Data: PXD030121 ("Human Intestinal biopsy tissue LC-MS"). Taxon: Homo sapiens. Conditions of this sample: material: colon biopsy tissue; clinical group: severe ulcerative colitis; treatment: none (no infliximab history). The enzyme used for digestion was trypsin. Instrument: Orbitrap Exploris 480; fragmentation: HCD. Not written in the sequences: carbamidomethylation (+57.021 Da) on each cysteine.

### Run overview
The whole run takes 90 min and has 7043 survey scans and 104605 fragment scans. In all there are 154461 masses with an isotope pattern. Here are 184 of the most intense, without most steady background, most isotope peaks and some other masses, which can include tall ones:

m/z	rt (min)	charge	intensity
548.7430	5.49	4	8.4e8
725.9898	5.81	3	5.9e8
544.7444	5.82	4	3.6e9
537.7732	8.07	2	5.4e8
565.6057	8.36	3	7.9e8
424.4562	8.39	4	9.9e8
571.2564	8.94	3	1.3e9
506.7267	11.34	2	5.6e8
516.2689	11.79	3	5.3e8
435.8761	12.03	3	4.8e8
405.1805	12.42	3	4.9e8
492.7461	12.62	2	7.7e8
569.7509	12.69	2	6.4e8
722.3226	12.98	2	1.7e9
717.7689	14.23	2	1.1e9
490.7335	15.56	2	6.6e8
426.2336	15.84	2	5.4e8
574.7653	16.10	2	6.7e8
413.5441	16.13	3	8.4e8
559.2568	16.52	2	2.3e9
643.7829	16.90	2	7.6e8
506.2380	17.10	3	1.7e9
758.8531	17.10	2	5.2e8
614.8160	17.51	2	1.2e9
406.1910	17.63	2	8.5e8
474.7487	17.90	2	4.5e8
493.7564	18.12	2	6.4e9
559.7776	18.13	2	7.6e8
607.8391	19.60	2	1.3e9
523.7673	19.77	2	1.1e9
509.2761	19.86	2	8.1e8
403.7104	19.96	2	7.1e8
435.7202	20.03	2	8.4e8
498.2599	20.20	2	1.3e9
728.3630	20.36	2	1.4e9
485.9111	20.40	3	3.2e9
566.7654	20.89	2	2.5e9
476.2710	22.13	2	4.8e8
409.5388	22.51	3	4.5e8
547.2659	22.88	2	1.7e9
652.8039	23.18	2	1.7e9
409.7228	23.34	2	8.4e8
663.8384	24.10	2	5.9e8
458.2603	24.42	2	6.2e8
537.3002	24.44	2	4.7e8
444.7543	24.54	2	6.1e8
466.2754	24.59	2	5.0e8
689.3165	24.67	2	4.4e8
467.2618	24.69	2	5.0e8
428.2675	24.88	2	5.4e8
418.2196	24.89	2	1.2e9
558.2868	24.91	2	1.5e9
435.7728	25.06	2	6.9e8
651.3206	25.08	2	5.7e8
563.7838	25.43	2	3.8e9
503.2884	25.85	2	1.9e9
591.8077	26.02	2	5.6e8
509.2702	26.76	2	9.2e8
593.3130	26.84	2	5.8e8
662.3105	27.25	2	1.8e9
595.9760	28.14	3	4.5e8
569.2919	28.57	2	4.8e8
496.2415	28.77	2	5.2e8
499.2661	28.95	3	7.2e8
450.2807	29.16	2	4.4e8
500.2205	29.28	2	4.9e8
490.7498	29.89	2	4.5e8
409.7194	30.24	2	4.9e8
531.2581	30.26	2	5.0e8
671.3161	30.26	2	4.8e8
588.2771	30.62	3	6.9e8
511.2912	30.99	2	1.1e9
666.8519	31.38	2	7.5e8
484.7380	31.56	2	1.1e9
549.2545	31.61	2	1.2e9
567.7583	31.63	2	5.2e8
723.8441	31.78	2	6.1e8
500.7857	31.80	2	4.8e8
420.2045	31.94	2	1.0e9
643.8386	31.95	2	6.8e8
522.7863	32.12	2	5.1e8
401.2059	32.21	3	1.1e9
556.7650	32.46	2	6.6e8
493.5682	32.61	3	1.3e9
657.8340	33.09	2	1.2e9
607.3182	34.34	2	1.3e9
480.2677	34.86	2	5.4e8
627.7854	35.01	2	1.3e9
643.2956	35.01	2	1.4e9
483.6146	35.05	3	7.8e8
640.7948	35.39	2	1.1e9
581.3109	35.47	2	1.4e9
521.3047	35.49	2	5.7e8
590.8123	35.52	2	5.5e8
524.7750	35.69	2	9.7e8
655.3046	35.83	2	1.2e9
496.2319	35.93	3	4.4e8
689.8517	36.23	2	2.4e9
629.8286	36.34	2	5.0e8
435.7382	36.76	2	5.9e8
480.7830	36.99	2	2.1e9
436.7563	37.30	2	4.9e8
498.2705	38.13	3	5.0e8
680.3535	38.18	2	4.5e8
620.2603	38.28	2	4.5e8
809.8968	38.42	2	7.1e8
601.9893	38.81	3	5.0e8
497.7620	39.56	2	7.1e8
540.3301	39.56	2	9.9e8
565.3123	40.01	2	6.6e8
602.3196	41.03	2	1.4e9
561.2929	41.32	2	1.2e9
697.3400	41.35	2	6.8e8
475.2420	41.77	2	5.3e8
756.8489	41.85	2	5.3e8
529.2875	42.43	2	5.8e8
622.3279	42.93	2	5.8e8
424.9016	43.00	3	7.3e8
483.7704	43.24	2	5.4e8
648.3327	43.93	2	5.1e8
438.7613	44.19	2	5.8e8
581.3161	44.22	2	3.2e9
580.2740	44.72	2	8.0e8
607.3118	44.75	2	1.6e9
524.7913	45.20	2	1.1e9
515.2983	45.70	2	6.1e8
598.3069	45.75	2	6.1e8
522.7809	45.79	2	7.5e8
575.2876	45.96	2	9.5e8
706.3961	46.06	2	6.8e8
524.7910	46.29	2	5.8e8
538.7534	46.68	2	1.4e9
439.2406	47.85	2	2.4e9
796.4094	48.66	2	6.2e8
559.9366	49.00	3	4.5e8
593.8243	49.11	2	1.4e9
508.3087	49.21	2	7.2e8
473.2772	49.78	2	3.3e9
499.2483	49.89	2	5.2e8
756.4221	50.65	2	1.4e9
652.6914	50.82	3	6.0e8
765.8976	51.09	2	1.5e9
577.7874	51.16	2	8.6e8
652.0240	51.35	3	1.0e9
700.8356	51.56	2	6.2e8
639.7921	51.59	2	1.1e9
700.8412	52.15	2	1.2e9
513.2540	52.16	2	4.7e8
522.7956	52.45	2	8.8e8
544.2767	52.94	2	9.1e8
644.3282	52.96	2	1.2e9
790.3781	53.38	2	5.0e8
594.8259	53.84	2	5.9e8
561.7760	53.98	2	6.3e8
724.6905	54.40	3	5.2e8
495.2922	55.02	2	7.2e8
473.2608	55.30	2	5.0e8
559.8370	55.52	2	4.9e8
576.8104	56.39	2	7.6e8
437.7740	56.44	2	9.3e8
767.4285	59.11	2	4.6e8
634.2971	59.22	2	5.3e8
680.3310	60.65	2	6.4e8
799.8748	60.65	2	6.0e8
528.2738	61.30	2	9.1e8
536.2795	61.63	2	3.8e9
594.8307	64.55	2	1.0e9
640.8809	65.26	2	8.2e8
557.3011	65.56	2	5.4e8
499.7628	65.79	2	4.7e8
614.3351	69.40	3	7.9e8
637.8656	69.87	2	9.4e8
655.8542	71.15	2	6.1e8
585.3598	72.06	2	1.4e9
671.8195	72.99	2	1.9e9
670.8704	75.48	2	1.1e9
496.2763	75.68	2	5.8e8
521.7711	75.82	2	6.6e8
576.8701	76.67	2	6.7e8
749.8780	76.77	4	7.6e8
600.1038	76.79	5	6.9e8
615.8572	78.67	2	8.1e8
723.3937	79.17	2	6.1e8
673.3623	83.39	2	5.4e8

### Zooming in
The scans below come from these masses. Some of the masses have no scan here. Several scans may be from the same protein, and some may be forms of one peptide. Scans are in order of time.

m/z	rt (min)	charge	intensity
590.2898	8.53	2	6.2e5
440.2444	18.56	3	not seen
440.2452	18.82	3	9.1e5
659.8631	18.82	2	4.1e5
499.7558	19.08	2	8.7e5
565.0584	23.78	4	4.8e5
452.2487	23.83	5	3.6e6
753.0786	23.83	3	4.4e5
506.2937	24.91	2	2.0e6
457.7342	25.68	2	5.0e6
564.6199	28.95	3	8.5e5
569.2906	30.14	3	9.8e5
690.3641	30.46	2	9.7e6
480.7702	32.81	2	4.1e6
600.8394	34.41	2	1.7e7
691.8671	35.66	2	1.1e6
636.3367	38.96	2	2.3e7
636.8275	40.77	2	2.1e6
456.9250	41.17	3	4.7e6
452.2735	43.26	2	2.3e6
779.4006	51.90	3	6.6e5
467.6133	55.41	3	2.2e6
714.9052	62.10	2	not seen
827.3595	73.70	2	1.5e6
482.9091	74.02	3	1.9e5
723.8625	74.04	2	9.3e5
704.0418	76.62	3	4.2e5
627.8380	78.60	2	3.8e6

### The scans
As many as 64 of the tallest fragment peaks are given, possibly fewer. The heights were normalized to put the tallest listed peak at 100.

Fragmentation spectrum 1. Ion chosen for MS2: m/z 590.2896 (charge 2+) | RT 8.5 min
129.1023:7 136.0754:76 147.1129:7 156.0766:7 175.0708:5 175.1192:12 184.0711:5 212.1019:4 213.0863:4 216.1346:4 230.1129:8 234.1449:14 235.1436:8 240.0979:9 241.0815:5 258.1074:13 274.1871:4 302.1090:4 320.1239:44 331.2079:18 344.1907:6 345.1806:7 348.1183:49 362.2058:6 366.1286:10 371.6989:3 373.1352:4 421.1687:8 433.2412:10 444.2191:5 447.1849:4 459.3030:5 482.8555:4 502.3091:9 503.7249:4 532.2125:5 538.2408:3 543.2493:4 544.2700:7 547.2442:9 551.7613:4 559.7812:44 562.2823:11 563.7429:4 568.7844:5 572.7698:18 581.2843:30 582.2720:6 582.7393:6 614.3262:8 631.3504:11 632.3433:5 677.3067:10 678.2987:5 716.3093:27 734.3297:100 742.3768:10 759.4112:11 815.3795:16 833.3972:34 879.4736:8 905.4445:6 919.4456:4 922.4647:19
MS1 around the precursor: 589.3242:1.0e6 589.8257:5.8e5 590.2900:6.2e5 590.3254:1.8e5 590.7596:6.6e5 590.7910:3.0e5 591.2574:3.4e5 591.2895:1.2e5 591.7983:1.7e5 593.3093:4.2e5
Sequences that fit:
* QEYQEK[Carbamyl]GVR (0.90)
Protein: Actin-related protein 2 (ACTR2, P61160)
Fragment matches:
- Y immonium, 136.0754
- y1, 175.1192
- a2, 230.1129
- b2-H2O, 240.0979
- b2-NH3, 241.0815
- b2, 258.1074
- y2, 274.1871
- y3, 331.2079
- y6-NH3²⁺, 371.6989
- b3, 421.1687
- y4, 502.3091
- prec-H2O²⁺, 581.2843
- y5-NH3, 614.3262
- y5, 631.3504
- y6-NH3, 742.3768
- y6, 759.4112
- y7-NH3, 905.4445
- y7, 922.4647

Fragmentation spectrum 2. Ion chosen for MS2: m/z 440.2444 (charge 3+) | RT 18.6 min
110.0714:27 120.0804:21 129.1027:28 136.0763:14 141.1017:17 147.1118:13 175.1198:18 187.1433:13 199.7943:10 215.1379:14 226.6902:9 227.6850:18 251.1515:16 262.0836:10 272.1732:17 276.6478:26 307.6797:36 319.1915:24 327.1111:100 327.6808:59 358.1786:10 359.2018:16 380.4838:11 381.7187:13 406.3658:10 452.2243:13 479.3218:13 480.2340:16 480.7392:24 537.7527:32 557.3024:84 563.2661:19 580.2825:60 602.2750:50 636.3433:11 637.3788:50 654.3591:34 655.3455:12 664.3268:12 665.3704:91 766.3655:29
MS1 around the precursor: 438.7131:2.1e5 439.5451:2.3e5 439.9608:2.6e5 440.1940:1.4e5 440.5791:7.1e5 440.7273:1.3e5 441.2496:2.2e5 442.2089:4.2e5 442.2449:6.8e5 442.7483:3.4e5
Sequences that fit:
* SNRPPLPPTPSR (0.99)
Protein: WAS/WASL-interacting protein family member 1 (WIPF1, O43516)
Fragment matches:
- y1, 175.1198
- b5²⁺, 276.6478
- y6²⁺, 327.6808
- b3, 358.1786
- y3, 359.2018
- b7²⁺, 381.7187
- y5, 557.3024
- y6-H2O, 636.3433
- a6, 637.3788
- y6, 654.3591
- b6, 665.3704

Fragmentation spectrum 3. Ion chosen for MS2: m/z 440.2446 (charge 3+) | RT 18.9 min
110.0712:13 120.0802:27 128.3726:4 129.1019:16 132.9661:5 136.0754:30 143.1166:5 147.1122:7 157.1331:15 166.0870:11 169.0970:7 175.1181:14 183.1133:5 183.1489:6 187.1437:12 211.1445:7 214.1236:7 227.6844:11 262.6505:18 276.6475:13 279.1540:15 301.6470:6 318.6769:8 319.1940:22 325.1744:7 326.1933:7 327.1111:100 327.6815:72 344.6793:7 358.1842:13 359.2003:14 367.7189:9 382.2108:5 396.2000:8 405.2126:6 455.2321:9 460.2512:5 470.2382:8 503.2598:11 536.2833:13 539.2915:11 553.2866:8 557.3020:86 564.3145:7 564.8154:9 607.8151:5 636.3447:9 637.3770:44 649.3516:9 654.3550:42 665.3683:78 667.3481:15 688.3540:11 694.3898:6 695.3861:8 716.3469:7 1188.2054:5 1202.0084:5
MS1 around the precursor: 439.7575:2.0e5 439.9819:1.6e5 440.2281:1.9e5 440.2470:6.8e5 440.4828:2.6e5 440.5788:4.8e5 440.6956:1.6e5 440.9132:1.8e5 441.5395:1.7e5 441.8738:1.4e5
Same precursor as scan 2 and at about the same time. The peaks in common include scan 2's b3, b5²⁺, b6, y1, y3, y5, y6 and y6²⁺.
Sequences that fit:
* SNRPPLPPTPSR (0.99)
Protein: WAS/WASL-interacting protein family member 1 (WIPF1, O43516)
Fragment matches:
- y1, 175.1181
- PL-CO internal, 183.1489
- PL internal, 211.1445
- b5²⁺, 276.6475
- y5²⁺, 279.1540
- y6-H2O²⁺, 318.6769
- y6²⁺, 327.6815
- b3, 358.1842
- y3, 359.2003
- b4, 455.2321
- y4, 460.2512
- y5-H2O, 539.2915
- y5, 557.3020
- y6-H2O, 636.3447
- a6, 637.3770
- y6, 654.3550
- b6, 665.3683

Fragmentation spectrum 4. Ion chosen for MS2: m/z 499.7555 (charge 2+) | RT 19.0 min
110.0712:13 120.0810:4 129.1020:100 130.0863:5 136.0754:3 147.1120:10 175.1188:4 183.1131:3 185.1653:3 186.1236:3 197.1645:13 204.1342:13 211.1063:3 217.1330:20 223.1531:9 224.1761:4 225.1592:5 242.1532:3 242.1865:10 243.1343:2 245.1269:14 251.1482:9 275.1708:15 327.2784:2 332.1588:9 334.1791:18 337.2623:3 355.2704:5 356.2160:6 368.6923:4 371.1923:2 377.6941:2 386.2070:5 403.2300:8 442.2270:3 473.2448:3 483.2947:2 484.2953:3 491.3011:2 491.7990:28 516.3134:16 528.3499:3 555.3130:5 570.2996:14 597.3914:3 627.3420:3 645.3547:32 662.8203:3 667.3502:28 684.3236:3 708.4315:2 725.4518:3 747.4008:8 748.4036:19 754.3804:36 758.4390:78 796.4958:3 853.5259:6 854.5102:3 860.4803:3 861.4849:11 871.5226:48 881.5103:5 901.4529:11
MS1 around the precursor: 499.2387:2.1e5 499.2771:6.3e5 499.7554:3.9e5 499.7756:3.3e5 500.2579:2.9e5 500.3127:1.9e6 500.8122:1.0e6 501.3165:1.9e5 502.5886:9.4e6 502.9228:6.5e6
Sequences that fit:
* PFSPPSGPGR (0.99)
Protein: WAS/WASL-interacting protein family member 1 (WIPF1, O43516)
Fragment matches:
- F immonium, 120.0810
- y1, 175.1188
- a2, 217.1330
- b2, 245.1269
- b3, 332.1588
- y7²⁺, 334.1791
- y8-H2O²⁺, 368.6923
- y8²⁺, 377.6941
- y4, 386.2070
- y9-H2O²⁺, 442.2270
- y5, 473.2448
- y6, 570.2996
- y7, 667.3502
- y8, 754.3804
- y9, 901.4529

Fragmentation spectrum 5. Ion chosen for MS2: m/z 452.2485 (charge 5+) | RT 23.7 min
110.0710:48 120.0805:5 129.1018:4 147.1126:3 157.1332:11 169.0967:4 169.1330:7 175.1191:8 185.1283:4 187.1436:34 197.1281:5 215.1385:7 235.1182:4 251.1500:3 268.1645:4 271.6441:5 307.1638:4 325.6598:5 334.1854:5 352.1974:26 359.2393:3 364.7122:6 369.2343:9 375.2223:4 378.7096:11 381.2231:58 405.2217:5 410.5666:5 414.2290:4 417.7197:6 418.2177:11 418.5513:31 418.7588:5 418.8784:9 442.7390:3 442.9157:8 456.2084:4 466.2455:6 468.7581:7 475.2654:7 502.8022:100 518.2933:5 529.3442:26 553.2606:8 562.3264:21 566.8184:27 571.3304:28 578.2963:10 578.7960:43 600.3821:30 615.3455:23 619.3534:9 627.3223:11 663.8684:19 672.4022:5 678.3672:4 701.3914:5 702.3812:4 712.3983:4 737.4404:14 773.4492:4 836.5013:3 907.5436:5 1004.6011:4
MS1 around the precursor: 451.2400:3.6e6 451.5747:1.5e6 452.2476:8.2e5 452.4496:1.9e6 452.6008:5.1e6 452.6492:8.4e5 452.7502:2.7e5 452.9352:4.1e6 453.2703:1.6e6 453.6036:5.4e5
Sequences that fit:
* ALDDKPPPPPPPVGNRPSIHR (0.90)
Protein: WAS/WASL-interacting protein family member 1 (WIPF1, O43516)
Fragment matches:
- H immonium, 110.0710
- a2, 157.1332
- y1, 175.1191
- b2, 185.1283
- y11³⁺, 410.5666
- b8²⁺, 417.7197
- y12³⁺, 442.9157
- DDKP internal, 456.2084
- b9²⁺, 466.2455
- y8²⁺, 468.7581
- y13³⁺, 475.2654
- y9²⁺, 518.2933
- y10²⁺, 566.8184
- y11²⁺, 615.3455
- y12²⁺, 663.8684
- y13²⁺, 712.3983

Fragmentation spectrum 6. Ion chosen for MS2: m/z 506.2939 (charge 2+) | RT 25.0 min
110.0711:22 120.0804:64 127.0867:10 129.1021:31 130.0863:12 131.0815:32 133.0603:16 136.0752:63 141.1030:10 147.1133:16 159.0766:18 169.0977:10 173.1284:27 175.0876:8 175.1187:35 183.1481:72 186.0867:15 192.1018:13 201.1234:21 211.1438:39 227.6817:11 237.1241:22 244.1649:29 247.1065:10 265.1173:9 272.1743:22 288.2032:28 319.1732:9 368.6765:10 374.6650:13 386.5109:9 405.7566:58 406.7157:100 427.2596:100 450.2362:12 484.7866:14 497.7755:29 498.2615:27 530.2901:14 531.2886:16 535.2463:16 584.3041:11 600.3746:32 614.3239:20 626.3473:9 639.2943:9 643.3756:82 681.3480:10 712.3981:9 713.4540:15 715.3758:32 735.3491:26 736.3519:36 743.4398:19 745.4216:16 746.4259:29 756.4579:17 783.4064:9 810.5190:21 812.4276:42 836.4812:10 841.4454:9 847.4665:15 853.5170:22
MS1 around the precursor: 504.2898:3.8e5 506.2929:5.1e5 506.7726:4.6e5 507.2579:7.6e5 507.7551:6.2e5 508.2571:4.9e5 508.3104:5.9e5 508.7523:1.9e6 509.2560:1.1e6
Sequences that fit:
* SAPILDK[Carbamyl]PK (0.90)
Protein: WAS/WASL-interacting protein family member 1 (WIPF1, O43516)
Fragment matches:
- y1-H2O, 129.1021
- y1-NH3, 130.0863
- a2, 131.0815
- y1, 147.1133
- b2, 159.0766
- y2, 244.1649
- y7²⁺, 427.2596
- prec-NH3²⁺, 497.7755
- y4, 530.2901
- y5-NH3, 626.3473
- y5, 643.3756
- y6, 756.4579
- y7-NH3, 836.4812
- b8-H2O, 847.4665
- y7, 853.5170

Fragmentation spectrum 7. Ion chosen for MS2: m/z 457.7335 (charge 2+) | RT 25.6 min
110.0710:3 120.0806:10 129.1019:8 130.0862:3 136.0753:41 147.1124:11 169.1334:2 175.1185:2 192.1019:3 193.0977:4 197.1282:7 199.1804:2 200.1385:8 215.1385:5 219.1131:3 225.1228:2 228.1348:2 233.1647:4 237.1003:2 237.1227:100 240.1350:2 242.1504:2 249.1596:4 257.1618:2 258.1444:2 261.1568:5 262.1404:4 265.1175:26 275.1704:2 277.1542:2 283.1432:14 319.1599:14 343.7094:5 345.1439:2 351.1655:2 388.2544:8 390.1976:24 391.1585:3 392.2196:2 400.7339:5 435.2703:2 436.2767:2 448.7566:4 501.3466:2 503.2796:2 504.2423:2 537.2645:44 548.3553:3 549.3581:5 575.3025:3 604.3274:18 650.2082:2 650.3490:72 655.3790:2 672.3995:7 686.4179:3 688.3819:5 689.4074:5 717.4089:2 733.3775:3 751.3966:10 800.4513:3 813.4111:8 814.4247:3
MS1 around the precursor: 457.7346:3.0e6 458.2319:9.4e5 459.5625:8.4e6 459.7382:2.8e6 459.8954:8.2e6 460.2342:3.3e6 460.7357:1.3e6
Sequences that fit:
* TYIFAGDK (0.99)
Protein: 72 kDa type IV collagenase (MMP2, P08253)
Fragment matches:
- F immonium, 120.0806
- y1-H2O, 129.1019
- y1-NH3, 130.0862
- Y immonium, 136.0753
- y1, 147.1124
- FA internal, 219.1131
- IF-CO internal, 233.1647
- a2, 237.1227
- YI-CO internal, 249.1596
- IF internal, 261.1568
- y2, 262.1404
- b2, 265.1175
- YI internal, 277.1542
- y3, 319.1599
- y4, 390.1976
- FAGD internal, 391.1585
- y5, 537.2645
- y6, 650.3490
- y7, 813.4111

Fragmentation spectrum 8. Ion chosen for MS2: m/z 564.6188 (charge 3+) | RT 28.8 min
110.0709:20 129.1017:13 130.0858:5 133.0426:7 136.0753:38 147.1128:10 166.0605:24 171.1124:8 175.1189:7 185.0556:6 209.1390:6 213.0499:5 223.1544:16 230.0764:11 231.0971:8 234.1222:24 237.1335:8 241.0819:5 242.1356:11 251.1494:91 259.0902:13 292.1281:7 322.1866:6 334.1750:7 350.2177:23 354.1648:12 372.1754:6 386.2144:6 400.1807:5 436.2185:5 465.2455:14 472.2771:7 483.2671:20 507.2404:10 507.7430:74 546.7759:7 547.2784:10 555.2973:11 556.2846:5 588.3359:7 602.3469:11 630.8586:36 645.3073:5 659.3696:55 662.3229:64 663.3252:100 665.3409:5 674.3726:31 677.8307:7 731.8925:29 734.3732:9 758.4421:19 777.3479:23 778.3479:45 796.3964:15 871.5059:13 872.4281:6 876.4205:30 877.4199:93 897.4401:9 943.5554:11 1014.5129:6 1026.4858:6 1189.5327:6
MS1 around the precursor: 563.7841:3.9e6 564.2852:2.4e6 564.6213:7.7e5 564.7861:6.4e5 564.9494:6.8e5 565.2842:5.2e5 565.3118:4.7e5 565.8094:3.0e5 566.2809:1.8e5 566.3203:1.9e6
Sequences that fit:
* DNDSGGSRPPLLPPGGR (0.90)
Protein: WAS/WASL-interacting protein family member 1 (WIPF1, O43516)
Fragment matches:
- y1, 175.1189
- b2-NH3, 213.0499
- b2, 230.0764
- y5²⁺, 242.1356
- y4, 386.2144
- y5, 483.2671
- y12²⁺, 602.3469
- y13²⁺, 630.8586
- b13-NH3²⁺, 645.3073
- y14²⁺, 674.3726
- y15²⁺, 731.8925
Likely co-fragmented peptide: LHVDPENFR, charge 2, m/z 563.78; its peaks: b2 251.1494, y2 322.1866, b3 350.2177, b4 465.2455, y5 662.3229, y6 777.3479, y7 876.4205

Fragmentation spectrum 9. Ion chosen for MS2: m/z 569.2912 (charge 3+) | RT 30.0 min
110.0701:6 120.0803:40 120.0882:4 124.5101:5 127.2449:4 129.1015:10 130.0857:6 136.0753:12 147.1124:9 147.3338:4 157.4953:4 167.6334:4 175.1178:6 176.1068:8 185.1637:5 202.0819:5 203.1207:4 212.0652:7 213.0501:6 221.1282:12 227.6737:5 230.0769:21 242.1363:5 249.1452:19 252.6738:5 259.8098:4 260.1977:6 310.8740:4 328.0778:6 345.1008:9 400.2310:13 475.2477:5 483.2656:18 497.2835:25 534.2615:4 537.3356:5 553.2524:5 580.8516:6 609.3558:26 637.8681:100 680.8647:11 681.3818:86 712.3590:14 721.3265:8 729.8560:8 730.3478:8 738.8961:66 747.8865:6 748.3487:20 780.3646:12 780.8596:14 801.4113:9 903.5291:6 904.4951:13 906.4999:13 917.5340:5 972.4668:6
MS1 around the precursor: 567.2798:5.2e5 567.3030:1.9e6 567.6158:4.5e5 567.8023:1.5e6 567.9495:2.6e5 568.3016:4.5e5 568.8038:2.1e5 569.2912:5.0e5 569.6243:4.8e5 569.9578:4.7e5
Compared with scan 8, the neutral mass is about 14.02 Da heavier. The peaks in common include scan 8's b2, y1, y5 and y5²⁺. Moved by the same mass, divided by the ion's charge: scan 8's y12²⁺ to 609.3558, y13²⁺ to 637.8681, y14²⁺ to 681.3818, y15²⁺ to 738.8961.
Sequences that fit:
* DNDSGGSR[Methyl]PPLLPPGGR (0.55)
Protein: WAS/WASL-interacting protein family member 1 (WIPF1, O43516), if the peptide is right
Fragment matches:
- y1, 175.1178
- a2, 202.0819
- b2-H2O, 212.0652
- b2-NH3, 213.0501
- b2, 230.0769
- y5²⁺, 242.1363
- b3-NH3, 328.0778
- b3, 345.1008
- y5, 483.2656
- y10²⁺, 537.3356
- y11²⁺, 580.8516
- y12²⁺, 609.3558
- y13²⁺, 637.8681
- y14²⁺, 681.3818
- y15²⁺, 738.8961
- y9, 903.5291

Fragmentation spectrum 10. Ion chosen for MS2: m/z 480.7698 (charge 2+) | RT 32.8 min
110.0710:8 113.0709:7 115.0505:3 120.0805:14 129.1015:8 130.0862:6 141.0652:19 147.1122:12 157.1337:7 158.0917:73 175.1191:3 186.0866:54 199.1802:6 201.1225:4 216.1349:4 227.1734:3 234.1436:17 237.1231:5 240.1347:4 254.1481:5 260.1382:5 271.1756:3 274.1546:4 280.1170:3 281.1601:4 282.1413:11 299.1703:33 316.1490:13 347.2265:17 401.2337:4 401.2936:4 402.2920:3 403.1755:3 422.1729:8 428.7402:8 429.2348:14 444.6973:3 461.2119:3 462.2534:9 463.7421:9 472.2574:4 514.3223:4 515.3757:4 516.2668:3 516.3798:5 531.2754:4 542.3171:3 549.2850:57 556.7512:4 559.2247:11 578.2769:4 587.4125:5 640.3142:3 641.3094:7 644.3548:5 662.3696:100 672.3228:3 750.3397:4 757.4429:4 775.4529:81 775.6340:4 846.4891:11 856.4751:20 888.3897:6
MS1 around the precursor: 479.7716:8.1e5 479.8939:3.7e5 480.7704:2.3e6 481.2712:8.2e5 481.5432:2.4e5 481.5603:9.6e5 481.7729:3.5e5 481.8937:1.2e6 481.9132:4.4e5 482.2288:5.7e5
Sequences that fit:
* NALLSDISK (0.99)
Protein: WAS/WASL-interacting protein family member 1 (WIPF1, O43516)
Fragment matches:
- y1-H2O, 129.1015
- y1-NH3, 130.0862
- y1, 147.1122
- a2, 158.0917
- b2, 186.0866
- LL-CO internal, 199.1802
- LS internal, 201.1225
- y2-H2O, 216.1349
- LL internal, 227.1734
- y2, 234.1436
- a3, 271.1756
- b3-H2O, 281.1601
- b3-NH3, 282.1413
- b3, 299.1703
- LSD internal, 316.1490
- y3, 347.2265
- LLSD internal, 429.2348
- y4, 462.2534
- prec-NH3²⁺, 472.2574
- y5-H2O, 531.2754
- y5, 549.2850
- y6-H2O, 644.3548
- y6, 662.3696
- y7-H2O, 757.4429
- y7, 775.4529
- y8, 846.4891

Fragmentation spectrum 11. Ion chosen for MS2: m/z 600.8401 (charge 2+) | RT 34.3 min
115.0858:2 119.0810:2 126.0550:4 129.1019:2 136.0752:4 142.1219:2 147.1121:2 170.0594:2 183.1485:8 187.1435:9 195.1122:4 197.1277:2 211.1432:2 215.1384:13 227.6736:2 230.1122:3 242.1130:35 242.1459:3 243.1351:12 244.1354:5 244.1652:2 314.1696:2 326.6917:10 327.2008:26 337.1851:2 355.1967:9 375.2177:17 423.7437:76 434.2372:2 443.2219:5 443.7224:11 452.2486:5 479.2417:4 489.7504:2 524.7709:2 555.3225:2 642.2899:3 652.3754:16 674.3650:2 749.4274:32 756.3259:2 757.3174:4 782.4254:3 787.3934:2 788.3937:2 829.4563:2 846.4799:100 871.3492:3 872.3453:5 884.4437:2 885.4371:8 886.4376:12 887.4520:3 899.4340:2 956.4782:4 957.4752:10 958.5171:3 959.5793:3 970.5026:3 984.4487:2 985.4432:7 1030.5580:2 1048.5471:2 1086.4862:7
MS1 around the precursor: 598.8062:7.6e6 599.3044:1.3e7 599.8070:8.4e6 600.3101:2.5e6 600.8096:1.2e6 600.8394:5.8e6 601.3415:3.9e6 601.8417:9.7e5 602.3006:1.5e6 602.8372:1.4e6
Sequences that fit:
* SGPLPPPPPVSR (0.90)
Protein: WAS/WASL-interacting protein family member 1 (WIPF1, O43516)
Fragment matches:
- PL-CO internal, 183.1485
- PP internal, 195.1122
- PV internal, 197.1277
- PL internal, 211.1432
- b3, 242.1130
- y6²⁺, 326.6917
- a4, 327.2008
- b4-H2O, 337.1851
- b4, 355.1967
- y7²⁺, 375.2177
- y8²⁺, 423.7437
- b5-H2O, 434.2372
- b5, 452.2486
- y5, 555.3225
- y6, 652.3754
- y7, 749.4274
- y8-NH3, 829.4563
- y8, 846.4799

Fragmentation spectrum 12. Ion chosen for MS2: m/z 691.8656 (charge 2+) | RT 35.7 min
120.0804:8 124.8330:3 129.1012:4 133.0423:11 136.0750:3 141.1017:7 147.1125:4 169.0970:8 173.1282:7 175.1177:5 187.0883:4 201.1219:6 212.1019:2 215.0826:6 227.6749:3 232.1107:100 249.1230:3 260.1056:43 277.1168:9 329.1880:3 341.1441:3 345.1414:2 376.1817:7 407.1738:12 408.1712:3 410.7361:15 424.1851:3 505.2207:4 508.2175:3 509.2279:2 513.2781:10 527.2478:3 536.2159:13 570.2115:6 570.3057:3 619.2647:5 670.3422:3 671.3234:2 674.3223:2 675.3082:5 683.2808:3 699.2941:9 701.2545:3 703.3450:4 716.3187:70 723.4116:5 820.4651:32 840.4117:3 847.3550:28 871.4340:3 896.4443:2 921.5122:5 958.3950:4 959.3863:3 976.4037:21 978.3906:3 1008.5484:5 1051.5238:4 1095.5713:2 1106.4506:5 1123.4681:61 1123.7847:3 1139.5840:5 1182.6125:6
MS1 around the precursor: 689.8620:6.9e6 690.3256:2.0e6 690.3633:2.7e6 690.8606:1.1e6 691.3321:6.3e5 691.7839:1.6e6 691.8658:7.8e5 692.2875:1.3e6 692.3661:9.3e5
Sequences that fit:
* SLSSSTPPLPSPGR (0.99)
Protein: WAS/WASL-interacting protein family member 1 (WIPF1, O43516)
Fragment matches:
- a2, 173.1282
- y1, 175.1177
- b2, 201.1219
- y3, 329.1880
- y8²⁺, 410.7361
- y5, 513.2781
- y7, 723.4116
- y8, 820.4651
- y9, 921.5122
- y10, 1008.5484
- y11, 1095.5713
- y12, 1182.6125

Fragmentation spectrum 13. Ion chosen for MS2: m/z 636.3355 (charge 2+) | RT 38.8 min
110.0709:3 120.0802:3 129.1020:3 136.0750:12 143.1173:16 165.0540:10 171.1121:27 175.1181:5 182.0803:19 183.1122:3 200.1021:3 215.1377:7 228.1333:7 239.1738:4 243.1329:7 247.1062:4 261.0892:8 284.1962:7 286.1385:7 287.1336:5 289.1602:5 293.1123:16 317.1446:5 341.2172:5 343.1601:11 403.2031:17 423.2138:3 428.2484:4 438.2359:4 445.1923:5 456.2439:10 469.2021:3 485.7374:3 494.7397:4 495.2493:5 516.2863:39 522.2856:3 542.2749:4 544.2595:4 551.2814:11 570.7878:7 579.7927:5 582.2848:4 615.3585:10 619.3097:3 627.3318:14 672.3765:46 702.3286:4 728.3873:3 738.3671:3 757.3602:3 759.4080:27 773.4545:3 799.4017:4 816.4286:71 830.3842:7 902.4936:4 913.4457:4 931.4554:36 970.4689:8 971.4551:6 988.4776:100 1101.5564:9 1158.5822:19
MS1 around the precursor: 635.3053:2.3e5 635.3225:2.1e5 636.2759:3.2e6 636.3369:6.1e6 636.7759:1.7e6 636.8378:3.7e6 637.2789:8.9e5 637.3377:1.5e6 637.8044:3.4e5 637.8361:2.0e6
Sequences that fit:
* LGLGDGSGVLNNR (0.99)
Protein: Adhesion G protein-coupled receptor G3 (ADGRG3, Q86Y34)
Fragment matches:
- a2, 143.1173
- b2, 171.1121
- y1, 175.1181
- LN internal, 228.1333
- b3, 284.1962
- LGD internal, 286.1385
- y2, 289.1602
- b4, 341.2172
- GLGD internal, 343.1601
- y3, 403.2031
- a5, 428.2484
- b5-H2O, 438.2359
- b5, 456.2439
- y10-H2O²⁺, 485.7374
- y10²⁺, 494.7397
- b6-H2O, 495.2493
- y4, 516.2863
- y11-H2O²⁺, 542.2749
- y11²⁺, 551.2814
- y12-H2O²⁺, 570.7878
- y12²⁺, 579.7927
- b7-H2O, 582.2848
- y5, 615.3585
- prec-H2O²⁺, 627.3318
- y6, 672.3765
- y7, 759.4080
- y8-NH3, 799.4017
- y8, 816.4286
- y9-H2O, 913.4457
- y9, 931.4554
- y10-H2O, 970.4689
- y10-NH3, 971.4551
- y10, 988.4776
- y11, 1101.5564
- y12, 1158.5822

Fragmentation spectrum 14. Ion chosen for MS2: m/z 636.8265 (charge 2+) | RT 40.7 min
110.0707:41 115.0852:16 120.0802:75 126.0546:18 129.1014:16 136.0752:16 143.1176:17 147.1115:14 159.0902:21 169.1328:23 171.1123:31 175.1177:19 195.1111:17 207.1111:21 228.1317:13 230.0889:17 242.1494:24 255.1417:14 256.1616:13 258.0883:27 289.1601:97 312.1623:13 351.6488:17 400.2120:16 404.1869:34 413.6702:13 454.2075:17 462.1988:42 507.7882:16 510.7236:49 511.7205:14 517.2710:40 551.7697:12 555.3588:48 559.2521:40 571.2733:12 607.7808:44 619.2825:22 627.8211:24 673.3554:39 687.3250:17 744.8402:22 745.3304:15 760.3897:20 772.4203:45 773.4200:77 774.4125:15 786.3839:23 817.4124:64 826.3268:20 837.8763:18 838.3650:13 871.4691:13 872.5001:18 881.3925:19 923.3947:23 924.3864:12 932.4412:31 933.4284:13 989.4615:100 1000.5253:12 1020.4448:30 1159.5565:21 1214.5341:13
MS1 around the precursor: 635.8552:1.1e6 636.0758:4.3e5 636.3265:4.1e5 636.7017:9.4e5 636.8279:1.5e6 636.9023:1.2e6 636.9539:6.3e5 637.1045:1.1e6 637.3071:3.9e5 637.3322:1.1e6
Relative to scan 13, this peptide measures about 0.98 Da heavier. Shared peaks include that scan's b2, y1 and y2. Moved by the same mass: scan 13's y3 to 404.1869, y4 to 517.2710, y6 to 673.3554, y7 to 760.3897, y8 to 817.4124.
Sequences that fit:
* LGLGDGSGVLN[Deamidated]NR (0.95)
Protein: Adhesion G protein-coupled receptor G3 (ADGRG3, Q86Y34)
Fragment matches:
- a2, 143.1176
- b2, 171.1123
- y1, 175.1177
- GLG internal, 228.1317
- y2, 289.1601
- y3, 404.1869
- y4, 517.2710
- y11²⁺, 551.7697
- y12-H2O²⁺, 571.2733
- prec-H2O²⁺, 627.8211
- y6, 673.3554
- y7, 760.3897
- y8, 817.4124
- y9, 932.4412
- y10, 989.4615
- y12, 1159.5565

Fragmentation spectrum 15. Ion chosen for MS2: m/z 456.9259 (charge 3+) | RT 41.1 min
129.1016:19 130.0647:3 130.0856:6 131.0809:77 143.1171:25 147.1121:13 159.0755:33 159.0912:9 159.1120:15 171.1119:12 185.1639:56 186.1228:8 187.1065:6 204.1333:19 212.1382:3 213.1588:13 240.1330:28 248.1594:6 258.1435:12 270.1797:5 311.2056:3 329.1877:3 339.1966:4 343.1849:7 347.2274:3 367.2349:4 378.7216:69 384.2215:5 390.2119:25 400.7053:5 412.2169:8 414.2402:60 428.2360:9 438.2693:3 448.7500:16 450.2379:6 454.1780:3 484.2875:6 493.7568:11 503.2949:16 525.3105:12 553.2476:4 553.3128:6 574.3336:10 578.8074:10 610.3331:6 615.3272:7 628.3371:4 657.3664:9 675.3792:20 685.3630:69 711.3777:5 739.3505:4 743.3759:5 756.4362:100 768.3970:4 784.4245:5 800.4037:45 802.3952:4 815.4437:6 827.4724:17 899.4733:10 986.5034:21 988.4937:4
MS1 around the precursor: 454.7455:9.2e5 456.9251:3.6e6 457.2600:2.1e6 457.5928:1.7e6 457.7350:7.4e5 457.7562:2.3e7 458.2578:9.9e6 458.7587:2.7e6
Sequences that fit:
* LVGLSVGQMHVTK (0.99)
Protein: Adhesion G protein-coupled receptor G3 (ADGRG3, Q86Y34)
Fragment matches:
- y1-H2O, 129.1016
- y1-NH3, 130.0856
- y1, 147.1121
- a2, 185.1639
- b2, 213.1588
- GLS-H2O internal, 240.1330
- y2, 248.1594
- GLS internal, 258.1435
- b3, 270.1797
- y3, 347.2274
- y7²⁺, 400.7053
- y8²⁺, 450.2379
- y4, 484.2875
- y9²⁺, 493.7568
- y11²⁺, 578.8074
- y5, 615.3272
- y12²⁺, 628.3371
- y6, 743.3759
- y7, 800.4037
- y8, 899.4733
- y9, 986.5034

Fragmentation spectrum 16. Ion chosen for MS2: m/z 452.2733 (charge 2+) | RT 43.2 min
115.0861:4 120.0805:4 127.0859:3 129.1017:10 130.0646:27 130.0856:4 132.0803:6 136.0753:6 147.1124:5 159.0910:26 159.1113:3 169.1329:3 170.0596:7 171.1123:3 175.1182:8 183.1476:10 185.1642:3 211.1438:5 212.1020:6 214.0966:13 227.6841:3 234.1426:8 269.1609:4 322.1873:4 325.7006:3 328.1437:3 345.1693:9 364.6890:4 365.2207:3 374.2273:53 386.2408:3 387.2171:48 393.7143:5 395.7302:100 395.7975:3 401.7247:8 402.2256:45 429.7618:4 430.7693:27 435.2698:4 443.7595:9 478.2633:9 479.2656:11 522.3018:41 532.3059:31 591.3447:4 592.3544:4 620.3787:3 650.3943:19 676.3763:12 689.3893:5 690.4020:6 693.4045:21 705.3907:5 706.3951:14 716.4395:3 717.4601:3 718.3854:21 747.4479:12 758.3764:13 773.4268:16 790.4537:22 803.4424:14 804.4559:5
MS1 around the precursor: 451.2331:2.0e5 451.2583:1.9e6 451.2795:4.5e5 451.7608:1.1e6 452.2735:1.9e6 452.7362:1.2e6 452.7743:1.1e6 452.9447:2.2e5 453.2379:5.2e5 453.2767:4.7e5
Sequences that fit:
* LPK[Carbamyl]SLFR (0.90)
Protein: Adhesion G protein-coupled receptor G3 (ADGRG3, Q86Y34)
Fragment matches:
- F immonium, 120.0805
- y1, 175.1182
- a2, 183.1476
- b2, 211.1438
- y2, 322.1873
- b6²⁺, 365.2207
- y6-NH3²⁺, 387.2171
- y6²⁺, 395.7302
- y3, 435.2698
- prec-NH3²⁺, 443.7595
- y4, 522.3018
- y5-NH3, 676.3763
- y5, 693.4045
- y6-NH3, 773.4268
- y6, 790.4537

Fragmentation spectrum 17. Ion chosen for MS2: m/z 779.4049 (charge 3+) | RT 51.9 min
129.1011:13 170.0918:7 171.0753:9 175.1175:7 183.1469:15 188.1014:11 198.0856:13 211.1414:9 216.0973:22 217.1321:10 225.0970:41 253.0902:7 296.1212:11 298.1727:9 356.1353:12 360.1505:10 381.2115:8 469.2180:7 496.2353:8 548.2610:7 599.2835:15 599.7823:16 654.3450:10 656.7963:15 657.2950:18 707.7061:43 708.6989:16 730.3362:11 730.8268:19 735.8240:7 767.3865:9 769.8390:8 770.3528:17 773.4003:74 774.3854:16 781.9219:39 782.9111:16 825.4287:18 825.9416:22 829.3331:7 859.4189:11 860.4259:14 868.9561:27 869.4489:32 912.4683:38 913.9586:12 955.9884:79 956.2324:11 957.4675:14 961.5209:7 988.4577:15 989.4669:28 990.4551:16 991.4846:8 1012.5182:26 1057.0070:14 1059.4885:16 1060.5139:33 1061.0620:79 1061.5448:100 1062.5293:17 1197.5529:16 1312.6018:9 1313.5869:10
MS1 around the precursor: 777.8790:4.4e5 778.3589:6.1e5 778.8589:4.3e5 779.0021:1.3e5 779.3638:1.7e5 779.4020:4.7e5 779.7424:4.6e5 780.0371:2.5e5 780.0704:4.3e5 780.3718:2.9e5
Sequences that fit:
* QSPLSSSSPFSNRPPLPPTPSR (0.90)
Protein: WAS/WASL-interacting protein family member 1 (WIPF1, O43516)
Fragment matches:
- y1, 175.1175
- a2, 188.1014
- b2-H2O, 198.0856
- b2, 216.0973
- b3-NH3, 296.1212
- SPL internal, 298.1727
- b5-NH3, 496.2353
- y6, 654.3450
- y20³⁺, 707.7061
- prec-H2O³⁺, 773.4003
- y14²⁺, 781.9219
- y15²⁺, 825.4287
- y16-NH3²⁺, 860.4259
- y16²⁺, 868.9561
- y17²⁺, 912.4683
- y18²⁺, 955.9884
- y19²⁺, 1012.5182
- y20²⁺, 1061.0620

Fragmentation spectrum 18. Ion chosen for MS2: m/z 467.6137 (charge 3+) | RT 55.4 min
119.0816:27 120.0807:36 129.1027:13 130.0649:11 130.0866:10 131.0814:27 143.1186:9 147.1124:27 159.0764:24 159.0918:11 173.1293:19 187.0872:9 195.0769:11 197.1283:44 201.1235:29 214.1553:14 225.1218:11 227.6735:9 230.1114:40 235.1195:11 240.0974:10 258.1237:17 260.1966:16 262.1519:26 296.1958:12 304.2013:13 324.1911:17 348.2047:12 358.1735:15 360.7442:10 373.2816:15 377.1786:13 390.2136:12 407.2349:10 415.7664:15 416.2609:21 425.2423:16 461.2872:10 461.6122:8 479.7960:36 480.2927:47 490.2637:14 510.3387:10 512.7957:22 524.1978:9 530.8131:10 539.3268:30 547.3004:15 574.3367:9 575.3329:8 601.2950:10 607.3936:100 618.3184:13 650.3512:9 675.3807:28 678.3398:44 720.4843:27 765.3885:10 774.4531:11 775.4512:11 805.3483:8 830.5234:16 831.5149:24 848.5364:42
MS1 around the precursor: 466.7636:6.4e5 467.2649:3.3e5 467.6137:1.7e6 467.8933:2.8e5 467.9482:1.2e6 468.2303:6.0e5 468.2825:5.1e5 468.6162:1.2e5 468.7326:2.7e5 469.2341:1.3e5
Sequences that fit:
* [Glu->pyro-Glu]-ELVTQQLPHLLK (0.75)
Protein: Protein S100-A13 (S100A13, Q99584), if the peptide is right
Fragment matches:
- y1-H2O, 129.1027
- y1-NH3, 130.0866
- y1, 147.1124
- VT-CO internal, 173.1293
- a2, 197.1283
- VT internal, 201.1235
- b2, 225.1218
- PH internal, 235.1195
- y2, 260.1966
- a3, 296.1958
- y5²⁺, 304.2013
- b3, 324.1911
- LPH internal, 348.2047
- TQQ internal, 358.1735
- y6²⁺, 360.7442
- y3, 373.2816
- b4-H2O, 407.2349
- y7-NH3²⁺, 416.2609
- b4, 425.2423
- LPHL internal, 461.2872
- prec-H2O³⁺, 461.6122
- y8-NH3²⁺, 480.2927
- y4, 510.3387
- y9-NH3²⁺, 530.8131
- y9²⁺, 539.3268
- y5, 607.3936
- y6, 720.4843
- y7-NH3, 831.5149
- y7, 848.5364

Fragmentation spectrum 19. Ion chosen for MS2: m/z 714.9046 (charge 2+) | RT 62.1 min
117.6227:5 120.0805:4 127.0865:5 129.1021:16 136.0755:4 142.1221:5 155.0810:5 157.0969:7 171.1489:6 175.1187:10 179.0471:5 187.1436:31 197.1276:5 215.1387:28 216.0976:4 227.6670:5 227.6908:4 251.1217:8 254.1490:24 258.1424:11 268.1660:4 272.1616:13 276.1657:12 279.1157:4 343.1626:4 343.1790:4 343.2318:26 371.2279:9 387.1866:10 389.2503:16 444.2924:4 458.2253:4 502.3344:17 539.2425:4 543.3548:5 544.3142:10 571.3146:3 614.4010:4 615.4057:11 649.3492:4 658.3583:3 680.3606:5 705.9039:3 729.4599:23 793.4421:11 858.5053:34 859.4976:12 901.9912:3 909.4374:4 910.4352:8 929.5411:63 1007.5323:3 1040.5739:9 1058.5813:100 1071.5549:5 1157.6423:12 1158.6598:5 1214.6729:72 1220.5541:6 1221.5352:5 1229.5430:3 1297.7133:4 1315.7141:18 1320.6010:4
Sequences that fit:
* ITGVEAENLLLTR (0.99)
Protein: Tyrosine-protein phosphatase non-receptor type 11 (PTPN11, Q06124)
Fragment matches:
- GV-CO internal, 129.1021
- GV internal, 157.0969
- y1, 175.1187
- a2, 187.1436
- b2-H2O, 197.1276
- b2, 215.1387
- b3-H2O, 254.1490
- TGV internal, 258.1424
- b3, 272.1616
- y2, 276.1657
- a4, 343.2318
- b4, 371.2279
- TGVE internal, 387.1866
- y3, 389.2503
- y4, 502.3344
- y12²⁺, 658.3583
- prec-H2O²⁺, 705.9039
- y6, 729.4599
- y7, 858.5053
- y8, 929.5411
- y9, 1058.5813
- y10, 1157.6423
- y11, 1214.6729
- y12-H2O, 1297.7133
- y12, 1315.7141

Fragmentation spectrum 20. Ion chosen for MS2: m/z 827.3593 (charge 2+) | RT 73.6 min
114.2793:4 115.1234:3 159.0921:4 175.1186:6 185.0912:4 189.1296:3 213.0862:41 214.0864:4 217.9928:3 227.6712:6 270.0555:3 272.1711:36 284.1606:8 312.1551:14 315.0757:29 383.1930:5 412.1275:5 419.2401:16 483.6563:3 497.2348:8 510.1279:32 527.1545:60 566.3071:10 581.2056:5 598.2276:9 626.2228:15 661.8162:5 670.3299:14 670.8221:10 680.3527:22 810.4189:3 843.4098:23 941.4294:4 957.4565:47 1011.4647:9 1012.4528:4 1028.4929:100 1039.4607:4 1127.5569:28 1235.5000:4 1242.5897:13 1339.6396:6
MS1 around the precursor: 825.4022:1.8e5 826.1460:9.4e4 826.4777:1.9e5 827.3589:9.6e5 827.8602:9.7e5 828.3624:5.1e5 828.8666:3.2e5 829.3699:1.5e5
Sequences that fit:
* CGN[Ammonia-loss]PDVANYNFFPR (0.75)
Protein: 72 kDa type IV collagenase (MMP2, P08253), if the peptide is right
Fragment matches:
- y1, 175.1186
- PD-CO internal, 185.0912
- PD internal, 213.0862
- y2, 272.1711
- PDV internal, 312.1551
- b3, 315.0757
- PDVA internal, 383.1930
- b4, 412.1275
- y3, 419.2401
- PDVAN internal, 497.2348
- b5-NH3, 510.1279
- b5, 527.1545
- y4, 566.3071
- a6, 598.2276
- b6, 626.2228
- y11-NH3²⁺, 661.8162
- y11²⁺, 670.3299
- y5, 680.3527
- y6, 843.4098
- y7, 957.4565
- y8-NH3, 1011.4647
- y8, 1028.4929
- y9, 1127.5569
- y10, 1242.5897
- y11, 1339.6396

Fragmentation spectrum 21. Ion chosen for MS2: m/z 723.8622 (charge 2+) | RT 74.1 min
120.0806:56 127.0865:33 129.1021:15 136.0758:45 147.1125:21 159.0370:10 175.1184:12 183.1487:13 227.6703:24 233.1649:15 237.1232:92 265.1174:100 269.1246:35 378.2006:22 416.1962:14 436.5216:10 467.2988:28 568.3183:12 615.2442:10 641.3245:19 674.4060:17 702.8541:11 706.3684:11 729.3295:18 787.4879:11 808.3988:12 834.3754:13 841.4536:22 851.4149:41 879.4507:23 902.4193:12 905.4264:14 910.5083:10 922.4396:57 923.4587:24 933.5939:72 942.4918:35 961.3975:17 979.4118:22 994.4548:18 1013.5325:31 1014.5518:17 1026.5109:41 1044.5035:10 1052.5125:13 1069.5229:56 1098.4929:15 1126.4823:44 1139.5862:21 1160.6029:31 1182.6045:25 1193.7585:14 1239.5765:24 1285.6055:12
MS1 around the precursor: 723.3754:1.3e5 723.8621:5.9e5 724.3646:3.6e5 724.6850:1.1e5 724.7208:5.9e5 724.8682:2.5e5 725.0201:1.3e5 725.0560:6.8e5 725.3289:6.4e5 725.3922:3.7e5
Compared with scan 7, this peptide measures about 532.26 Da heavier. The peaks in common include scan 7's b2. Shifted by that mass: scan 7's y3 to 851.4149 (y6 here), y4 to 922.4396 (y7 here), y5 to 1069.5229 (y8 here), y6 to 1182.6045 (y9 here).
Sequences that fit:
* TYIFAGDK[Carbamyl]FWR (0.85)
Protein: 72 kDa type IV collagenase (MMP2, P08253)
Fragment matches:
- F immonium, 120.0806
- Y immonium, 136.0758
- y1, 175.1184
- a2, 237.1232
- b2, 265.1174
- b3, 378.2006
- y6-NH3, 834.3754
- y6, 851.4149
- y7-NH3, 905.4264
- y7, 922.4396
- y8, 1069.5229
- y9, 1182.6045

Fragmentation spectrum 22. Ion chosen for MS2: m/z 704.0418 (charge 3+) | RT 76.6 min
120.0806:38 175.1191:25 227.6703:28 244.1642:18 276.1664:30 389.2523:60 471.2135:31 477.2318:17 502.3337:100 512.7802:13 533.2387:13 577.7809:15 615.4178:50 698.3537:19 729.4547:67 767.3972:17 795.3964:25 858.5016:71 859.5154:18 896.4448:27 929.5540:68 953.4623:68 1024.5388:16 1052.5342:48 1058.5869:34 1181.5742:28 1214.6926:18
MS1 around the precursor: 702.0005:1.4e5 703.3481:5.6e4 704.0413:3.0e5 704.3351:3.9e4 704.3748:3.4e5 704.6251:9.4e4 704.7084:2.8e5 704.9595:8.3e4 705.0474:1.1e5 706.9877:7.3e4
Compared with scan 19, the neutral mass is about 681.31 Da heavier. Recurring here: that scan's y2, y3, y4, y6, y7, y8, y9 and y11. Moved by the same mass: that scan's b2 to 896.4448 (b7 here), b3 to 953.4623 (b8 here), b4 to 1052.5342 (b9 here).
Sequences that fit:
* WFHPNITGVEAENLLLTR (0.99)
Protein: Tyrosine-protein phosphatase non-receptor type 11 (PTPN11, Q06124)
Fragment matches:
- F immonium, 120.0806
- y1, 175.1191
- y2, 276.1664
- y3, 389.2523
- b3, 471.2135
- b8²⁺, 477.2318
- y4, 502.3337
- y5, 615.4178
- y6, 729.4547
- a6, 767.3972
- b6, 795.3964
- y7, 858.5016
- b7, 896.4448
- y8, 929.5540
- b8, 953.4623
- a9, 1024.5388
- b9, 1052.5342
- y9, 1058.5869
- b10, 1181.5742
- y11, 1214.6926

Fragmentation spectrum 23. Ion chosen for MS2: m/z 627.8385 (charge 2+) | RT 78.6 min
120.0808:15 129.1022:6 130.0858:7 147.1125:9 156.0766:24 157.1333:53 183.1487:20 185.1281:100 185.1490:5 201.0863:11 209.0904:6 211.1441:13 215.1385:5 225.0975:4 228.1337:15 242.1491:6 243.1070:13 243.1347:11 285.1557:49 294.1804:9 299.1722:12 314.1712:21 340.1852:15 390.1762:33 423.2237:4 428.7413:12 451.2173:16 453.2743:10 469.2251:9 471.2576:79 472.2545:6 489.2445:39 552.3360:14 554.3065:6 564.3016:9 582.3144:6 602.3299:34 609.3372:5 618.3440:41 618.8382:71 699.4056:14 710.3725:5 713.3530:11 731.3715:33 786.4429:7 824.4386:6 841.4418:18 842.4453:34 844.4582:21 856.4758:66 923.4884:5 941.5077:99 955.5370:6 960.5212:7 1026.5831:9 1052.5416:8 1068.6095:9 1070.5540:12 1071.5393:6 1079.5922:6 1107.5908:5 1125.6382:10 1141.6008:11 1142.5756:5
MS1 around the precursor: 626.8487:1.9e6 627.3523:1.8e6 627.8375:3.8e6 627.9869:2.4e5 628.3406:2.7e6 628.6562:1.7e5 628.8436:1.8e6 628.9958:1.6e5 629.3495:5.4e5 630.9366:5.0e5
Sequences that fit:
* LAEPLEIVFSH (0.99)
Protein: Adhesion G protein-coupled receptor G3 (ADGRG3, Q86Y34)
Fragment matches:
- F immonium, 120.0808
- y1, 156.0766
- a2, 157.1333
- PL-CO internal, 183.1487
- b2, 185.1281
- AE internal, 201.0863
- PL internal, 211.1441
- LE-CO internal, 215.1385
- y2-H2O, 225.0975
- y2, 243.1070
- LE internal, 243.1347
- b3, 314.1712
- EPL internal, 340.1852
- y3, 390.1762
- EPLE internal, 469.2251
- y8²⁺, 471.2576
- y4, 489.2445
- PLEIV internal, 552.3360
- y5, 602.3299
- prec-H2O²⁺, 618.8382
- PLEIVF internal, 699.4056
- y6, 731.3715
- y7, 844.4582
- y8, 941.5077
- y9-H2O, 1052.5416
- y9, 1070.5540

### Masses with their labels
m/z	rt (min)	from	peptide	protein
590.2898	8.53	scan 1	QEYQEK[Carbamyl]GVR	ACTR2
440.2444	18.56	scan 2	SNRPPLPPTPSR	WIPF1
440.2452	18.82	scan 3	SNRPPLPPTPSR	WIPF1
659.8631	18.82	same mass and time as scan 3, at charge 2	SNRPPLPPTPSR	WIPF1
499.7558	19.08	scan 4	PFSPPSGPGR	WIPF1
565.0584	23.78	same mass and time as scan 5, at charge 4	ALDDKPPPPPPPVGNRPSIHR	WIPF1
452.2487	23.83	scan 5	ALDDKPPPPPPPVGNRPSIHR	WIPF1
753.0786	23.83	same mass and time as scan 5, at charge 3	ALDDKPPPPPPPVGNRPSIHR	WIPF1
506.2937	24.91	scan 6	SAPILDK[Carbamyl]PK	WIPF1
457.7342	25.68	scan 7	TYIFAGDK	MMP2
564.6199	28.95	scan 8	DNDSGGSRPPLLPPGGR	WIPF1
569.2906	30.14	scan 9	DNDSGGSR[Methyl]PPLLPPGGR (uncertain)	WIPF1, if the peptide is right
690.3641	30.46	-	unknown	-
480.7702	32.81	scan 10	NALLSDISK	WIPF1
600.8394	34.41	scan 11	SGPLPPPPPVSR	WIPF1
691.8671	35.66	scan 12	SLSSSTPPLPSPGR	WIPF1
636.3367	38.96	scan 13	LGLGDGSGVLNNR	ADGRG3
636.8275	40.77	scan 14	LGLGDGSGVLN[Deamidated]NR	ADGRG3
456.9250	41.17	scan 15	LVGLSVGQMHVTK	ADGRG3
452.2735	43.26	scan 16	LPK[Carbamyl]SLFR	ADGRG3
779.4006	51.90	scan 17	QSPLSSSSPFSNRPPLPPTPSR	WIPF1
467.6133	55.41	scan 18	[Glu->pyro-Glu]-ELVTQQLPHLLK (uncertain)	S100A13, if the peptide is right
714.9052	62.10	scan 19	ITGVEAENLLLTR	PTPN11
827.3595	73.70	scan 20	CGN[Ammonia-loss]PDVANYNFFPR (uncertain)	MMP2, if the peptide is right
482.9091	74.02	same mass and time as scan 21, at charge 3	TYIFAGDK[Carbamyl]FWR	MMP2
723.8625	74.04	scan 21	TYIFAGDK[Carbamyl]FWR	MMP2
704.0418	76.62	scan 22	WFHPNITGVEAENLLLTR	PTPN11
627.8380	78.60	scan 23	LAEPLEIVFSH	ADGRG3

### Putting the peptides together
- Scans 2, 3, 4, 5, 6, 8, 10, 11, 12 and 17: 9 peptides of WAS/WASL-interacting protein family member 1 (WIPF1, O43516). These scans cover residues 34-42, 55-63, 118-134, 140-149, 237-279, 340-353 and 376-387 of its 503 residues. Scan 9 may belong here too.
- Scans 7 and 21: 2 peptides of 72 kDa type IV collagenase (MMP2, P08253). These scans cover residues 580-590 of its 660 residues. Scan 20 may belong here too.
- Scans 13, 14, 15, 16 and 23: 4 peptides of Adhesion G protein-coupled receptor G3 (ADGRG3, Q86Y34). These scans cover residues 133-139 and 168-204 of its 549 residues.
- Scans 19 and 22: 2 peptides of Tyrosine-protein phosphatase non-receptor type 11 (PTPN11, Q06124). These scans cover residues 6-23 of its 593 residues.